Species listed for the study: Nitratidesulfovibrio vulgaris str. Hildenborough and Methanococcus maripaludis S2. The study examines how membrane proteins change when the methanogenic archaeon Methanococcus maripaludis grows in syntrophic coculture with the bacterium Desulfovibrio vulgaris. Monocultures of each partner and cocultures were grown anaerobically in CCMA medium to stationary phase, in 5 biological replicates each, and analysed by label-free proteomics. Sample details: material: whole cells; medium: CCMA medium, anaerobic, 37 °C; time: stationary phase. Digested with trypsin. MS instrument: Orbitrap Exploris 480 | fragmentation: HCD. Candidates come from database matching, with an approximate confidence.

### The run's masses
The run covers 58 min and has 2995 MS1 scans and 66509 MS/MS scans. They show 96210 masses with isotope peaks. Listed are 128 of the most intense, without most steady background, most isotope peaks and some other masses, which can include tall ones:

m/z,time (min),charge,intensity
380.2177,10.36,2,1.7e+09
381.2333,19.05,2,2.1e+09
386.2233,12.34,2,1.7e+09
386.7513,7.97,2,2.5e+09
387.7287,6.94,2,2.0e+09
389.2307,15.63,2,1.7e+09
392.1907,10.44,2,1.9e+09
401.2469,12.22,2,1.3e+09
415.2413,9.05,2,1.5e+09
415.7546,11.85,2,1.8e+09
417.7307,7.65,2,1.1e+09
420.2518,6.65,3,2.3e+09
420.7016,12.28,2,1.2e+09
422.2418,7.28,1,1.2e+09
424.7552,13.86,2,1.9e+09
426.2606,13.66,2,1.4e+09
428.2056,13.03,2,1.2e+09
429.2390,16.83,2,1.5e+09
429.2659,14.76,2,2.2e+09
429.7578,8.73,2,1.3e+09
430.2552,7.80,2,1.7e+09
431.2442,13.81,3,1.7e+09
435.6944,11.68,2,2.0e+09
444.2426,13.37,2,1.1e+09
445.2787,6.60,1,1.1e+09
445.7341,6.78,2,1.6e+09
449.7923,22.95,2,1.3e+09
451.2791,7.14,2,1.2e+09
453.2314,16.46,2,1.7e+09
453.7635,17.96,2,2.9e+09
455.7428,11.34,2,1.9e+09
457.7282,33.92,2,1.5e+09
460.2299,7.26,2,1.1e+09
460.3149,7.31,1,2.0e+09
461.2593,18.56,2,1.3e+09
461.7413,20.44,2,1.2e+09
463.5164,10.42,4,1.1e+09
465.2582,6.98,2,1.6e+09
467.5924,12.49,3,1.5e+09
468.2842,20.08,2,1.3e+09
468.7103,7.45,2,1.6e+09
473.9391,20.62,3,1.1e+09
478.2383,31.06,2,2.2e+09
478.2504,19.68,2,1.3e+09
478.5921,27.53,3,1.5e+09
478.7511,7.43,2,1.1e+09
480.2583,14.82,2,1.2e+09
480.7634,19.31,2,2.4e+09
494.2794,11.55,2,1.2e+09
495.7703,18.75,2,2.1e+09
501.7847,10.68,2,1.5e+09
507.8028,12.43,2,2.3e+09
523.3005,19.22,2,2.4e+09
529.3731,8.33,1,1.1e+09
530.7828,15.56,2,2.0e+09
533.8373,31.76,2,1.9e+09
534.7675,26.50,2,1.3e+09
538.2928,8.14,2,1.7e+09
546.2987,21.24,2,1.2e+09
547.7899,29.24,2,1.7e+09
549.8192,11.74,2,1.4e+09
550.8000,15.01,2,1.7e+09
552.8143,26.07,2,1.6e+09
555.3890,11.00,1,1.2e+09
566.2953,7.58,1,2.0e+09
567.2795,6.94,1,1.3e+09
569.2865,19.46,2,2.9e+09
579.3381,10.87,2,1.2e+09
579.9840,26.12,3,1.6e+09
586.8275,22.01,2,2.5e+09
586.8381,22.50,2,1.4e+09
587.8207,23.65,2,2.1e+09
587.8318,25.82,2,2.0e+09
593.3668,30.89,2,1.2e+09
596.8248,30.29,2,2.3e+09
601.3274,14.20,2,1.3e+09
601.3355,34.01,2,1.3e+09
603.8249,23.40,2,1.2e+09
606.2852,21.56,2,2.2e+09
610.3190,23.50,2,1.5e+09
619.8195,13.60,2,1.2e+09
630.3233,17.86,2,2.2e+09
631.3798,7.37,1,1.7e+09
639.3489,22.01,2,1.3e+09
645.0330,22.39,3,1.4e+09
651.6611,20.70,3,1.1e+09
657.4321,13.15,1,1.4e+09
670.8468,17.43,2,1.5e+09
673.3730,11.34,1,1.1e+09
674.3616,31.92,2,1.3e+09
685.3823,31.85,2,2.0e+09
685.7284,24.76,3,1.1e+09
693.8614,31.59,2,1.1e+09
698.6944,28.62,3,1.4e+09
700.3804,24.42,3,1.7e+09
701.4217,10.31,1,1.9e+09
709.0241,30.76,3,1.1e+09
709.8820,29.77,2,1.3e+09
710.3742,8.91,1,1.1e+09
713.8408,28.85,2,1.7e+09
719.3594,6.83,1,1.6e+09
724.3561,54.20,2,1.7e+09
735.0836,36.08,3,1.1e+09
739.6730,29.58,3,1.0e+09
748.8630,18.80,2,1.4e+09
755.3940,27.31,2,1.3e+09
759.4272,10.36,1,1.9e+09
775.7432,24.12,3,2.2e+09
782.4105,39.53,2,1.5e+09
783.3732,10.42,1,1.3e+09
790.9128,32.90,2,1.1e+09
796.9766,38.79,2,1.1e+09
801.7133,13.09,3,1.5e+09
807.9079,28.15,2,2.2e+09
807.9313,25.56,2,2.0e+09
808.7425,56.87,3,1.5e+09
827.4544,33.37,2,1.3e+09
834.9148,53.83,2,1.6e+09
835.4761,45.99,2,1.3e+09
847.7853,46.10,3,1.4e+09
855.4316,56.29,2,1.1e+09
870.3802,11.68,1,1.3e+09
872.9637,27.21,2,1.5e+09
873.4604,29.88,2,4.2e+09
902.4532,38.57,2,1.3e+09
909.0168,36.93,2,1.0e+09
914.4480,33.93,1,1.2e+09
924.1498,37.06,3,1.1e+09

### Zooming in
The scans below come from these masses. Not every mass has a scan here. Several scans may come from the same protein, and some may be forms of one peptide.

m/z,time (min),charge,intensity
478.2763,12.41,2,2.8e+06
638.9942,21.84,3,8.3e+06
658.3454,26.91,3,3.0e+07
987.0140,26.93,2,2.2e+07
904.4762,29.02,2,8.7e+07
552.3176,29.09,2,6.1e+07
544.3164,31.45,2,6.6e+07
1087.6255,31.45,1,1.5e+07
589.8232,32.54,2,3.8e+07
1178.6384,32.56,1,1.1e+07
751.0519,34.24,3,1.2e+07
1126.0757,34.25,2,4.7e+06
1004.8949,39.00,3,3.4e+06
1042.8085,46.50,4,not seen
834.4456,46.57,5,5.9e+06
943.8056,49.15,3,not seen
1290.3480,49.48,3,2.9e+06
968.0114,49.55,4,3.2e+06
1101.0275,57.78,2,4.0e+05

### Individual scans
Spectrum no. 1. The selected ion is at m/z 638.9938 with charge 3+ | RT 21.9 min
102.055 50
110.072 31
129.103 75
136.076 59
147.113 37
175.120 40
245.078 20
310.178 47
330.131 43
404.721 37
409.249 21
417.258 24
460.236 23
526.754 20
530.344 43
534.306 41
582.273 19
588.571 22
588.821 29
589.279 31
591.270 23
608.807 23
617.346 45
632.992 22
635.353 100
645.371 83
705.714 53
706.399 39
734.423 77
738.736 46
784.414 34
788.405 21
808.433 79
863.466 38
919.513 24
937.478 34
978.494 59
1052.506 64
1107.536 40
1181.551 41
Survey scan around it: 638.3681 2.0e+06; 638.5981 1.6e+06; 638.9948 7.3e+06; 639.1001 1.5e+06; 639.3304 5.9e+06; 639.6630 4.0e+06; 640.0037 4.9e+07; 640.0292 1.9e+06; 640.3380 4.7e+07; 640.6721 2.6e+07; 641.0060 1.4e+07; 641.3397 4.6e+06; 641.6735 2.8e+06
Fragment ions: 175.120 y1 +R, 417.258 y3 +NK, 530.344 y4 +L, 645.371 y5 +D, 808.433 y6 +Y, 404.721 y6^2, 937.478 y7 +E, 1052.506 y8 +D, 526.754 y8^2, 1181.551 y9 +E, 534.306 b4, 635.353 b5 +T, 734.423 b6 +V, 863.466 b7 +E, 978.494 b8 +D, 1107.536 b9 +E, 460.236 y7-H2O^2, 582.273 y9-H2O^2, 617.346 b5-H2O, 632.992 prec-H2O^3, 245.078 internal ED, 102.055 imm(E), 136.076 imm(Y)
Leading candidate: RYTLTVEDEYDLNKR
Reliability: 99%
Alternative assignments: none close
From: Zn-finger, ZPR1 type:Zn-finger, ZPR1-related type (MMP1446, Q6LXA6, Methanococcus maripaludis)

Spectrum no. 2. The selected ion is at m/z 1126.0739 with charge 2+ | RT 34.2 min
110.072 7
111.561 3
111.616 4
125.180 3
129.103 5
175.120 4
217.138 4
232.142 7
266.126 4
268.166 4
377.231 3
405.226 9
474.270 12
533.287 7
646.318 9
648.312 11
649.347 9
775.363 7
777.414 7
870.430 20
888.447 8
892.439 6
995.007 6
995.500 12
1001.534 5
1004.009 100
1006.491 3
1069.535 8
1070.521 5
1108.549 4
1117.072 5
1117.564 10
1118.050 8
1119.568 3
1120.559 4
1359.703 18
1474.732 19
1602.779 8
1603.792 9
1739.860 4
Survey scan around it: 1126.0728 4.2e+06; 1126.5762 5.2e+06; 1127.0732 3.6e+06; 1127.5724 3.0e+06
Fragment ions: 175.120 y1 +R, 232.142 y2 +G, 474.270 y4 +IE, 646.318 y6 +GD, 775.363 y7 +E, 888.447 y8 +I, 1001.534 y9 +I, 1602.779 y15, 1739.860 y16 +H, 870.430 y16^2, 1004.009 y19^2 +PGI, 1069.535 y20^2 +M, 649.347 b6, 995.007 y19-H2O^2, 995.500 y19-NH3^2, 217.138 a2, 1117.072 prec-H2O^2, 1117.564 prec-NH3^2, 268.166 internal PGI, 405.226 internal PGIH, 110.072 imm(H), 1603.792 y15 isotope
Leading candidate: IMPGIHP[Oxidation]NGGM[Oxidation]IIIEGDIEGR
Reliability: 90%
Alternative assignments: none close
From: a variant or close relative of Tungsten-containing formylmethanofuran dehydrogenase 2 subunit C (fwdC, P0CW43, Methanococcus maripaludis)

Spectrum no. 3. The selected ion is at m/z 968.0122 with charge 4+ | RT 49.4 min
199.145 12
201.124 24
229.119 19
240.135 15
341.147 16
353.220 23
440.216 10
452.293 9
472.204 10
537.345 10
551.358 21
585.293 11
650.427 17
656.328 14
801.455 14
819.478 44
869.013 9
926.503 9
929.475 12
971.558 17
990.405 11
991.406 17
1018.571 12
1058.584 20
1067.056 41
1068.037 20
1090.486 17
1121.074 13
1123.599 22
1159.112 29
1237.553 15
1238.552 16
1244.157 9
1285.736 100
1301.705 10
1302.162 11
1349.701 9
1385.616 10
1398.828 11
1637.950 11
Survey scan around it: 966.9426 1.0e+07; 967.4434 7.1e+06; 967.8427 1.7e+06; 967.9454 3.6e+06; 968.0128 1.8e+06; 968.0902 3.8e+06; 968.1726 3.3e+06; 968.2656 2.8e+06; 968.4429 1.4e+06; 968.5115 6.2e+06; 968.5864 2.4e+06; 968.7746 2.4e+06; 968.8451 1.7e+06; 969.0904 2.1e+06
Fragment ions: 801.455 y7, 971.558 y9 +GI, 1058.584 y10 +S, 1121.074 y20-H2O^2, 341.147 b4-H2O, 440.216 b5-H2O
Leading candidate: GDVSVPVEMDKILPEKIQEMSLEEISGIELIQGNK isolated at M+1
Reliability: 55%
Alternative assignments: none close
From: Tungsten-containing formylmethanofuran dehydrogenase 2 subunit C (fwdC, P0CW43, Methanococcus maripaludis), if the peptide is right

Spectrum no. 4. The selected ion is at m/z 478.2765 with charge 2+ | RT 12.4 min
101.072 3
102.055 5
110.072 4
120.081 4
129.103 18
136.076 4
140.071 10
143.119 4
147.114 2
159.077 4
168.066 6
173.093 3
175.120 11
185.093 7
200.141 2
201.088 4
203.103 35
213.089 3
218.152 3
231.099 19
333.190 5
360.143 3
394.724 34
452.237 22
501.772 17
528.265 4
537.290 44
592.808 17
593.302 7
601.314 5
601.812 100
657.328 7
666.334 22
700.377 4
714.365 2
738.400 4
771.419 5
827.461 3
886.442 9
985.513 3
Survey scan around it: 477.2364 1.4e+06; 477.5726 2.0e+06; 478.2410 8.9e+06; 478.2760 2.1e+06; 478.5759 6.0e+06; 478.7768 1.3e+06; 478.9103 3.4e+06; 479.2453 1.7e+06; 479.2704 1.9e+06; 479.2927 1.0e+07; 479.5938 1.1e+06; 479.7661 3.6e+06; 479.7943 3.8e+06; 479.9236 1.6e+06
Fragment ions: 175.120 y1 +R, 657.328 y5, 714.365 y6 +G, 136.076 imm(Y)
Leading candidate: KIGYYGVR
Reliability: 55%
Alternative assignments: none close
From: Putative gamma-glutamylcyclotransferase (HNP89_001047, A0A7J9NZI0, Methanococcus maripaludis), if the peptide is right

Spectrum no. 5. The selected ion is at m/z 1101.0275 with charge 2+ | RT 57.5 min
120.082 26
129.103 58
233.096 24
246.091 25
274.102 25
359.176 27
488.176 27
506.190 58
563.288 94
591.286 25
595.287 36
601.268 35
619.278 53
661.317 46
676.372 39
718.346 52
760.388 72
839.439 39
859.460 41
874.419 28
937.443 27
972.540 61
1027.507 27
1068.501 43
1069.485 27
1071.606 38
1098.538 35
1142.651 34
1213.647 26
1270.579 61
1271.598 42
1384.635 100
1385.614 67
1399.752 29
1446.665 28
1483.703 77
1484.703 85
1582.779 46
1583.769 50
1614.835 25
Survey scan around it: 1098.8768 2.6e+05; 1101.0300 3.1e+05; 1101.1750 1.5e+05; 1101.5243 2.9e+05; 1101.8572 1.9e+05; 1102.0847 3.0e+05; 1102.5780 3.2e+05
Fragment ions: 563.288 y5, 676.372 y6 +I, 839.439 y7 +Y, 1027.507 y9 +GM, 1098.538 y10 +A, 1270.579 y12 +GD, 1384.635 y13 +N, 1483.703 y14 +V, 1582.779 y15 +V, 233.096 b2 +MT, 506.190 b5 +SGE, 619.278 b6 +I, 718.346 b7 +V, 129.103 y1-H2O, 488.176 b5-H2O, 601.268 b6-H2O, 591.286 a6, 274.102 internal SGE, 1484.703 y14 isotope, 1583.769 y15 isotope
Leading candidate: MTSGEIVVNGDAGMYIGVEMK
Reliability: 99%
Alternative assignments: none close
From: Tungsten-containing formylmethanofuran dehydrogenase 2 subunit C (fwdC, P0CW43, Methanococcus maripaludis)

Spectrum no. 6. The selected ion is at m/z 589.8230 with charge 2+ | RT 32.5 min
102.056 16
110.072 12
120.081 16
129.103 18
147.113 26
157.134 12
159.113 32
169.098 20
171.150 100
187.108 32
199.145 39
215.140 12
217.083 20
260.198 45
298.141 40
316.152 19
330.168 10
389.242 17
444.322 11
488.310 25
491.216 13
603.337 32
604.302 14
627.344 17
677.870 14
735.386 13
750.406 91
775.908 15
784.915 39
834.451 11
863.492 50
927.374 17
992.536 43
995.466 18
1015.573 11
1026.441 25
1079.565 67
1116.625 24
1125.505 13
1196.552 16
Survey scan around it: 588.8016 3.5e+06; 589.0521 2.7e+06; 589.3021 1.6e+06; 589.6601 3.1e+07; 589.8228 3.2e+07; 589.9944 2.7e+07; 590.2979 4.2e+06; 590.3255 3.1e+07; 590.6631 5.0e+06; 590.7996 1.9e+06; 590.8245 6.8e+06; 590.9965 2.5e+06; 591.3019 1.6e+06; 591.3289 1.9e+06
Fragment ions: 147.113 y1 +K, 260.198 y2 +L, 389.242 y3 +E, 488.310 y4 +V, 603.337 y5 +D, 750.406 y6 +F, 863.492 y7 +I, 992.536 y8 +E, 1079.565 y9 +S, 187.108 b2 +VS, 316.152 b3 +E, 129.103 y1-H2O, 169.098 b2-H2O, 298.141 b3-H2O, 159.113 a2, 217.083 internal SE, 330.168 internal SEI, 491.216 internal FDVE, 102.056 imm(E), 120.081 imm(F)
Leading candidate: VSEIFDVELK
Reliability: 99%
Alternative assignments: none close
From: Tungsten-containing formylmethanofuran dehydrogenase 2 subunit C (fwdC, P0CW43, Methanococcus maripaludis)
Likely interfering peptide: VVVDTHTEDEVVAILK, 3+, precursor 589.66. Ions: 199.145 b2, 444.322 y4, 1015.573 y9, 1116.625 y10, 1125.505 b10

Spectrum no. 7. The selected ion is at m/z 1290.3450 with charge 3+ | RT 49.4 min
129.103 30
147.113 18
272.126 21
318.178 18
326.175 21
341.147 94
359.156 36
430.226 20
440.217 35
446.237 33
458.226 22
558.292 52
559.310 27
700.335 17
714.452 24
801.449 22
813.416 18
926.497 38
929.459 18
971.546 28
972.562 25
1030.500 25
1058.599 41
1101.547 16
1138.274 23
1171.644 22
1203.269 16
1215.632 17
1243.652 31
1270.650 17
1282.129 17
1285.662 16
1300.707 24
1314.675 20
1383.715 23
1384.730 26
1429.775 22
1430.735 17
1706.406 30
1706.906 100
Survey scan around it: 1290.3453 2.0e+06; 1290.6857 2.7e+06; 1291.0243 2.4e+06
Fragment ions: 147.113 y1 +K, 318.178 y3 +GN, 446.237 y4 +Q, 559.310 y5 +I, 801.449 y7 +EL, 971.546 y9 +GI, 1058.599 y10 +S, 1300.707 y12 +EI, 1429.775 y13 +E, 1243.652 y22^2, 1706.406 y30^2, 272.126 b3 +GDV, 359.156 b4 +S, 458.226 b5 +V, 1270.650 b12, 1383.715 b13 +L, 129.103 y1-H2O, 341.147 b4-H2O, 440.217 b5-H2O, 326.175 internal PVE, 700.335 internal PVEMDK, 1384.730 b13 isotope, 1706.906 y30^2 isotope
Leading candidate: GDVSVPVEMDKILPEKIQ[Deamidated]EMSLEEISGIELIQGNK
Reliability: 55%
Alternative assignments: GDVSVPVEMDKILPEKIQEMSLEEISGIELIQGNK isolated at M+1 (prob. 15%); GDVSVPVEMDKIIPEKIQEMSLEEISGIELIQGNK isolated at M+1 (prob. 15%)
From: Tungsten-containing formylmethanofuran dehydrogenase 2 subunit C (fwdC, P0CW43, Methanococcus maripaludis)

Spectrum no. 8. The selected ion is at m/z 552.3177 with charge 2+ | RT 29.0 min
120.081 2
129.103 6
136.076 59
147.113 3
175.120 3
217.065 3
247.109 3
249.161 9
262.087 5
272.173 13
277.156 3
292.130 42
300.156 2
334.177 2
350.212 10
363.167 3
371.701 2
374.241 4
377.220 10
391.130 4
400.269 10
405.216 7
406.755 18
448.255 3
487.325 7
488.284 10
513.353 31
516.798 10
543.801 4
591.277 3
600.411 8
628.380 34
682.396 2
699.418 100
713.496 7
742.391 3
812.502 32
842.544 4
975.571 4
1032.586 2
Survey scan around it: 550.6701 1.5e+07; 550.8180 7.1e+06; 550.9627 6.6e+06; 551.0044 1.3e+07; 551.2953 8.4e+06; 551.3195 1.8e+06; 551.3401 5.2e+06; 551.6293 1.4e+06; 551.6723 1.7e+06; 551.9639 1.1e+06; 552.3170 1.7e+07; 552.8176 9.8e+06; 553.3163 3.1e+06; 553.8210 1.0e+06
Fragment ions: 147.113 y1 +K, 374.241 y3 +NL, 487.325 y4 +L, 600.411 y5 +I, 713.496 y6 +L, 842.544 y7 +E, 262.087 b2 +M[Oxidation]N, 391.130 b3 +E, 129.103 y1-H2O, 543.801 prec-NH3^2
Leading candidate: M[Oxidation]NELILNLK
Reliability: 90%
Alternative assignments: none close
From: Tungsten-containing formylmethanofuran dehydrogenase 2 subunit C (fwdC, P0CW43, Methanococcus maripaludis)

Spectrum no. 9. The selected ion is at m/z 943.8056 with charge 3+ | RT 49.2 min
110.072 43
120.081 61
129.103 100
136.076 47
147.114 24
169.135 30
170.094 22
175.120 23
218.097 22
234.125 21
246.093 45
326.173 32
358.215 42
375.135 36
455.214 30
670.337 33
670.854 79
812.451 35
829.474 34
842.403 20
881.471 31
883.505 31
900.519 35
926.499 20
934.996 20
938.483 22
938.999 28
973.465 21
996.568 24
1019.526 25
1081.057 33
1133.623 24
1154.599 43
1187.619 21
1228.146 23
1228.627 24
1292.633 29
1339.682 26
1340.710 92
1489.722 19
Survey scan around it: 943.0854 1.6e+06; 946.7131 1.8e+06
Fragment ions: 147.114 y1 +K, 1187.619 y10, 881.471 y15^2, 938.999 y16^2 +D, 1081.057 y19^2 +GNL, 1154.599 y20^2 +F, 1228.146 y21^2 +F, 1292.633 y22^2 +E, 246.093 b2 +NM, 375.135 b3 +E, 129.103 y1-H2O, 218.097 a2, 120.081 imm(F), 136.076 imm(Y)
Leading candidate: NMEFFGNLDYANILDDERAVELLK
Reliability: 90%
Alternative assignments: none close
From: Bifunctional NAD(P)H-hydrate repair enzyme (nnrE, Q6M0L6, Methanococcus maripaludis)

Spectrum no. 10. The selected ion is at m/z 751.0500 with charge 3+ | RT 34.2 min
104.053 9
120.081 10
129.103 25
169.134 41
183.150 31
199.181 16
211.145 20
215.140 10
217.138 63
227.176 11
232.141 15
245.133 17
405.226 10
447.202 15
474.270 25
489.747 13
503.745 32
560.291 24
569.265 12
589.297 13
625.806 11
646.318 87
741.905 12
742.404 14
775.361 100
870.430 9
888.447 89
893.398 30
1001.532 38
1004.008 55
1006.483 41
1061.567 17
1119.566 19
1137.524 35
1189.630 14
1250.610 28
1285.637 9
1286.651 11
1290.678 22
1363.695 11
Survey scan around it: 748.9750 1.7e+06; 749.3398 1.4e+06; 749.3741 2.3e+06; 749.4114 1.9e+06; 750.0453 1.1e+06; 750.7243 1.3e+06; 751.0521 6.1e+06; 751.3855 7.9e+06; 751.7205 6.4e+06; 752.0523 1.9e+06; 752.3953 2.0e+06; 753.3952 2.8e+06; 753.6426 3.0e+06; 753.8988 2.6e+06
Fragment ions: 232.141 y2 +GR, 474.270 y4 +IE, 589.297 y5 +D, 646.318 y6 +G, 775.361 y7 +E, 888.447 y8 +I, 1001.532 y9 +I, 1004.008 y19^2, 245.133 b2 +IM, 1137.524 b11, 569.265 b11^2, 1250.610 b12 +I, 625.806 b12^2, 1363.695 b13 +I, 870.430 y8-H2O, 217.138 a2, 199.181 internal II-CO, 227.176 internal II, 405.226 internal GIHP, 104.053 imm(M)
Leading candidate: IMP[Oxidation]GIHPNGGM[Oxidation]IIIEGDIEGR
Reliability: 30%
Alternative assignments: IMPGIH[Oxidation]PNGGM[Oxidation]IIIEGDIEGR (prob. 20%); IM[Oxidation]P[Oxidation]GIHPNGGMIIIEGDIEGR (prob. 10%); IMPGIHP[Oxidation]NGGM[Oxidation]IIIEGDIEGR (prob. 10%)
From: a variant or close relative of Tungsten-containing formylmethanofuran dehydrogenase 2 subunit C (fwdC, P0CW43, Methanococcus maripaludis), if the peptide is right

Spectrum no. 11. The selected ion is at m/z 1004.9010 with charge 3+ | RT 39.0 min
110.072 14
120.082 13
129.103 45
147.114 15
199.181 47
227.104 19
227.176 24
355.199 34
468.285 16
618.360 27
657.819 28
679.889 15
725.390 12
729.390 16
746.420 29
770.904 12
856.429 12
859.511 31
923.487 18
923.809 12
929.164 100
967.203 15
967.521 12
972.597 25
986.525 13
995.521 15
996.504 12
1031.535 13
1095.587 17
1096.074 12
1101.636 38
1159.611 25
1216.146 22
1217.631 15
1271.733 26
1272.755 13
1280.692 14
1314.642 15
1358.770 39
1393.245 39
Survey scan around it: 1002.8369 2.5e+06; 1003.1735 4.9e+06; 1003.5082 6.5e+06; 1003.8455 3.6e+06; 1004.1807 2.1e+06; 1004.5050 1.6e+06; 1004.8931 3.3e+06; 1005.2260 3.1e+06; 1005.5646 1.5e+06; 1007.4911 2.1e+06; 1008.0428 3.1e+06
Fragment ions: 147.114 y1 +K, 618.360 y6, 746.420 y7 +Q, 859.511 y8 +I, 972.597 y9 +L, 1101.636 y10 +E, 1271.733 y12 +GI, 1358.770 y13 +S, 679.889 y13^2, 1159.611 y21^2, 1216.146 y22^2 +I, 1393.245 y25^2 +PEK, 929.164 y25^3, 227.176 b2 +IL, 770.904 b13^2, 129.103 y1-H2O, 729.390 y7-NH3, 199.181 a2, 227.104 internal PE, 355.199 internal PEK, 468.285 internal LPEK, 725.390 internal PEKIQE
Leading candidate: ILPEKIQEMSLEEISGIELIQGNKTAK isolated at M+1
Reliability: 45%
Alternative assignments: IIPEKIQEMSLEEISGIELIQGNKTAK isolated at M+1 (prob. 45%)
From: Tungsten-containing formylmethanofuran dehydrogenase 2 subunit C (fwdC, P0CW43, Methanococcus maripaludis)

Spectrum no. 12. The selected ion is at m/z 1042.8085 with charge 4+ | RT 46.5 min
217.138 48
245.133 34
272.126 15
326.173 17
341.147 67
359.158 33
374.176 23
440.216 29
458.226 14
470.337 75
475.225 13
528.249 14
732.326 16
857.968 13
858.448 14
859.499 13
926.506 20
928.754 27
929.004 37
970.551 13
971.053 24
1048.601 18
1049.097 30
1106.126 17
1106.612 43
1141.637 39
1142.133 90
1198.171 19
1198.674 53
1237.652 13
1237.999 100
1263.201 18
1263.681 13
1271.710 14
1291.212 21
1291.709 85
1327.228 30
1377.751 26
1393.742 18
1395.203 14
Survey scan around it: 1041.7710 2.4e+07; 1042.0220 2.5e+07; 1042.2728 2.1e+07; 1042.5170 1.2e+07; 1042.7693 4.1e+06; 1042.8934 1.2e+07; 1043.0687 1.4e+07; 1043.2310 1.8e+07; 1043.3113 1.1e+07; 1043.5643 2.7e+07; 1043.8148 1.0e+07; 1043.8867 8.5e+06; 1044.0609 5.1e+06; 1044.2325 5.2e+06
Fragment ions: 859.499 y8, 1271.710 y12, 1237.652 y33^3, 272.126 b3 +GDV, 359.158 b4 +S, 458.226 b5 +V, 341.147 b4-H2O, 440.216 b5-H2O
Leading candidate: GDVSVPVEMDKILPEKIQEMSLEEISGIELIQGNKTAK
Reliability: 30%
Alternative assignments: GDVSVPVEMDKIIPEKIQEMSLEEISGIELIQGNKTAK (prob. 30%)
From: Tungsten-containing formylmethanofuran dehydrogenase 2 subunit C (fwdC, P0CW43, Methanococcus maripaludis), if the peptide is right
Likely interfering peptide: MLETAGEIADGVLINASNPKDFEAAVPLIK, 3+, precursor 1042.89. Ions: 245.133 b2, 374.176 b3, 470.337 y4, 475.225 b4, 732.326 b7

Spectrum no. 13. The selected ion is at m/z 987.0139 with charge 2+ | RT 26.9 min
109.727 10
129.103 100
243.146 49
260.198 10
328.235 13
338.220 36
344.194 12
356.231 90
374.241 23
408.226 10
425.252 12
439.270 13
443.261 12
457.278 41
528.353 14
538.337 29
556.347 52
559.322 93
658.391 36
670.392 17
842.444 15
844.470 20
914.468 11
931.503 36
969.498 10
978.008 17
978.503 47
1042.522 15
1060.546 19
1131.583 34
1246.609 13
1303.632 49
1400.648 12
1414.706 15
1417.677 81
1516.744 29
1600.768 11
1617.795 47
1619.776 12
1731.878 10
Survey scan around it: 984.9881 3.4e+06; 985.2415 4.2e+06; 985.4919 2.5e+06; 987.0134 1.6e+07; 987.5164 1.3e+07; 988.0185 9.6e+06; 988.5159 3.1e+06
Fragment ions: 260.198 y2 +LK, 374.241 y3 +N, 559.322 y5 +GQ, 658.391 y6 +V, 844.470 y7 +W, 931.503 y8 +S, 1060.546 y9 +E, 1131.583 y10 +A, 1246.609 y11 +D, 1303.632 y12 +G, 1417.677 y13 +N, 1516.744 y14 +V, 1617.795 y15 +T, 243.146 b3 +GGK, 356.231 b4 +I, 457.278 b5 +T, 556.347 b6 +V, 670.392 b7 +N, 842.444 b9 +GD, 1042.522 b11 +AE, 1414.706 b14 +SWV, 129.103 y1-H2O, 914.468 y8-NH3, 1400.648 y13-NH3, 1600.768 y15-NH3, 338.220 b4-H2O, 439.270 b5-H2O, 538.337 b6-H2O, 328.235 a4, 528.353 a6, 978.008 prec-H2O^2, 978.503 prec-NH3^2
Leading candidate: GGKITVNGDAESWVGQNLK
Reliability: 99%
Alternative assignments: none close
From: Tungsten-containing formylmethanofuran dehydrogenase 2 subunit C (fwdC, P0CW43, Methanococcus maripaludis)

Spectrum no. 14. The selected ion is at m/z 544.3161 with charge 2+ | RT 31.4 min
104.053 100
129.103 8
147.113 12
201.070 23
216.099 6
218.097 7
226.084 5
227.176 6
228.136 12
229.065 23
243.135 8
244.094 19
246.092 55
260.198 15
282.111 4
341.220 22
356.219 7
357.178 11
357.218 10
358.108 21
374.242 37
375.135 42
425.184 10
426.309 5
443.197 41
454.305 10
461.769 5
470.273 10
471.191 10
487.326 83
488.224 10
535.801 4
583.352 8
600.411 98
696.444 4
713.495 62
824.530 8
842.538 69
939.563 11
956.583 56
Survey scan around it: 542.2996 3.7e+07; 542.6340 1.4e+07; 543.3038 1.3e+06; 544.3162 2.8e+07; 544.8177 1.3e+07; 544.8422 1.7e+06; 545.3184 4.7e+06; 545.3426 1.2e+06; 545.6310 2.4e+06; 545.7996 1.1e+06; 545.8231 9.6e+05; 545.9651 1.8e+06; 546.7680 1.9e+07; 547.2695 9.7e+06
Relative to scan 8, the neutral mass is about 16.00 Da lighter. Shared peaks include that scan's y1, y3, y4, y5, y6 and y7. Moved by the same mass: that scan's b3 to 375.135.
Fragment ions: 147.113 y1 +K, 260.198 y2 +L, 374.242 y3 +N, 487.326 y4 +L, 600.411 y5 +I, 713.495 y6 +L, 842.538 y7 +E, 956.583 y8 +N, 246.092 b2 +MN, 375.135 b3 +E, 488.224 b4 +L, 129.103 y1-H2O, 357.218 y3-NH3, 824.530 y7-H2O, 939.563 y8-NH3, 229.065 b2-NH3, 358.108 b3-NH3, 471.191 b4-NH3, 218.097 a2, 535.801 prec-NH3^2, 216.099 internal NE-CO, 226.084 internal NE-H2O, 227.176 internal LI, 228.136 internal LN, 243.135 internal EL, 244.094 internal NE, 341.220 internal ILN, 356.219 internal ELI, 357.178 internal NEL, 454.305 internal LILN, 104.053 imm(M)
Leading candidate: MNELILNLK
Reliability: 99%
Alternative assignments: none close
From: Tungsten-containing formylmethanofuran dehydrogenase 2 subunit C (fwdC, P0CW43, Methanococcus maripaludis)

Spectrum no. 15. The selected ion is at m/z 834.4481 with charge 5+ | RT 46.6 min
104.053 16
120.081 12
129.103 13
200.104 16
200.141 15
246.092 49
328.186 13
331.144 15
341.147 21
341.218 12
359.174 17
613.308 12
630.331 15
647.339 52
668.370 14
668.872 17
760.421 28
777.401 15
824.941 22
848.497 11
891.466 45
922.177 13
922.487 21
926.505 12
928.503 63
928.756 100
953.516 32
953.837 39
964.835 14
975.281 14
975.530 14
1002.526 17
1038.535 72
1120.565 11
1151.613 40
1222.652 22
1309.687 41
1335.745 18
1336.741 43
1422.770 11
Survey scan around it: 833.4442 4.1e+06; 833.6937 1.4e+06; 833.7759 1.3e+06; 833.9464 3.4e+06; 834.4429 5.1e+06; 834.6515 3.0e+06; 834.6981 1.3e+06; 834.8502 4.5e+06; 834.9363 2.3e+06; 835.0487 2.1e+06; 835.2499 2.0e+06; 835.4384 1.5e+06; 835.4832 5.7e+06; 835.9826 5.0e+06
Fragment ions: 129.103 y1-H2O, 200.141 y2-H2O, 341.147 b4-H2O, 104.053 imm(M)
Leading candidate: GDVSVPVEMDKILPEKIQEMSLEEISGIELIQGNKTAK
Reliability: 30%
Alternative assignments: GDVSVPVEMDKIIPEKIQEMSLEEISGIELIQGNKTAK (prob. 30%)
From: Tungsten-containing formylmethanofuran dehydrogenase 2 subunit C (fwdC, P0CW43, Methanococcus maripaludis), if the peptide is right
Likely interfering peptide: MNISALFMIGGDGTLK, 2+, precursor 834.44. Ions: 246.092 b2, 359.174 b3, 630.331 b6, 647.339 y7, 760.421 y8, 777.401 b7, 891.466 y9, 1038.535 y10, 1151.613 y11, 1222.652 y12, 1309.687 y13, 1422.770 y14

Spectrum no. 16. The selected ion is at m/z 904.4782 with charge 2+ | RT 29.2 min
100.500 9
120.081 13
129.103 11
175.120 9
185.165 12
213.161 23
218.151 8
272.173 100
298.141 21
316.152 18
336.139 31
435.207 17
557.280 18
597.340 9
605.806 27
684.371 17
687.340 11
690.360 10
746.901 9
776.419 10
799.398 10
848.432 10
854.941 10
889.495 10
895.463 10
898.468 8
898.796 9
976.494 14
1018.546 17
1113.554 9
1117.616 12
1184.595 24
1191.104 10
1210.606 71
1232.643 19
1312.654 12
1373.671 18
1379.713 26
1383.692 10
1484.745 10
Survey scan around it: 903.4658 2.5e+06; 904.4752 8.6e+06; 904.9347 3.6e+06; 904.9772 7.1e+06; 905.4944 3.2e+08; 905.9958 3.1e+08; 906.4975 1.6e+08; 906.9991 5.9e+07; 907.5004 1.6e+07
Against scan 6, the neutral mass is about 629.31 Da heavier. Shared peaks include scan 6's b3. Moved by the same mass: scan 6's y1 to 776.419 (y7 here), y2 to 889.495 (y8 here), y3 to 1018.546 (y9 here), y4 to 1117.616 (y10 here), y5 to 1232.643 (y11 here).
Fragment ions: 218.151 y2 +AK, 776.419 y7, 889.495 y8 +L, 1018.546 y9 +E, 1117.616 y10 +V, 1232.643 y11 +D, 1379.713 y12 +F, 690.360 y12^2, 746.901 y13^2 +I, 854.941 y15^2 +SE, 316.152 b3 +VSE, 129.103 y1-H2O, 298.141 b3-H2O, 895.463 prec-H2O^2, 120.081 imm(F)
Leading candidate: VSEIFDVELKESDVAK
Reliability: 99%
Alternative assignments: none close
From: Tungsten-containing formylmethanofuran dehydrogenase 2 subunit C (fwdC, P0CW43, Methanococcus maripaludis)

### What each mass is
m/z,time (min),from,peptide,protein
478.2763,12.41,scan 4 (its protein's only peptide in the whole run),KIGYYGVR (uncertain),"Putative gamma-glutamylcyclotransferase (A0A7J9NZI0), if the peptide is right (rests on one peptide)"
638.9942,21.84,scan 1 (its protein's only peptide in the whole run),RYTLTVEDEYDLNKR,"Zn-finger, ZPR1 type:Zn-finger, ZPR1-related type (Q6LXA6) (rests on one peptide)"
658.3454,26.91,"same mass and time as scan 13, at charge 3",GGKITVNGDAESWVGQNLK,fwdC
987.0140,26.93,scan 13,GGKITVNGDAESWVGQNLK,fwdC
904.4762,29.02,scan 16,VSEIFDVELKESDVAK,fwdC
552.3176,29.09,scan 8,M[Oxidation]NELILNLK,fwdC
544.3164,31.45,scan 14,MNELILNLK,fwdC
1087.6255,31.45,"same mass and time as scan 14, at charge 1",MNELILNLK,fwdC
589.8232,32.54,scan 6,VSEIFDVELK,fwdC
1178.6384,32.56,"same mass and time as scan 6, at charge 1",VSEIFDVELK,fwdC
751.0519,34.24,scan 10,IMP[Oxidation]GIHPNGGM[Oxidation]IIIEGDIEGR (only a guess),"a variant or close relative of fwdC, if the peptide is right"
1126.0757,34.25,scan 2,IMPGIHP[Oxidation]NGGM[Oxidation]IIIEGDIEGR,a variant or close relative of fwdC
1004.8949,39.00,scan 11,ILPEKIQEMSLEEISGIELIQGNKTAK isolated at M+1 (I or L uncertain),fwdC
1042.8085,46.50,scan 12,GDVSVPVEMDKILPEKIQEMSLEEISGIELIQGNKTAK (only a guess),"fwdC, if the peptide is right"
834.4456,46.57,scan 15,GDVSVPVEMDKILPEKIQEMSLEEISGIELIQGNKTAK (only a guess),"fwdC, if the peptide is right"
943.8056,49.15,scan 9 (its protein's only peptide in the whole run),NMEFFGNLDYANILDDERAVELLK,nnrE (rests on one peptide)
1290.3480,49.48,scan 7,GDVSVPVEMDKILPEKIQ[Deamidated]EMSLEEISGIELIQGNK (I or L uncertain),fwdC
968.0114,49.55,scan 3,GDVSVPVEMDKILPEKIQEMSLEEISGIELIQGNK isolated at M+1 (uncertain),"fwdC, if the peptide is right"
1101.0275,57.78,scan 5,MTSGEIVVNGDAGMYIGVEMK,fwdC

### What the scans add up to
- Scans 2, 5, 6, 7, 8, 11, 13, 14 and 16: 8 peptides of Tungsten-containing formylmethanofuran dehydrogenase 2 subunit C (fwdC, P0CW43, Methanococcus maripaludis) or of its close relatives. Scans 3, 10, 12 and 15 may belong here too.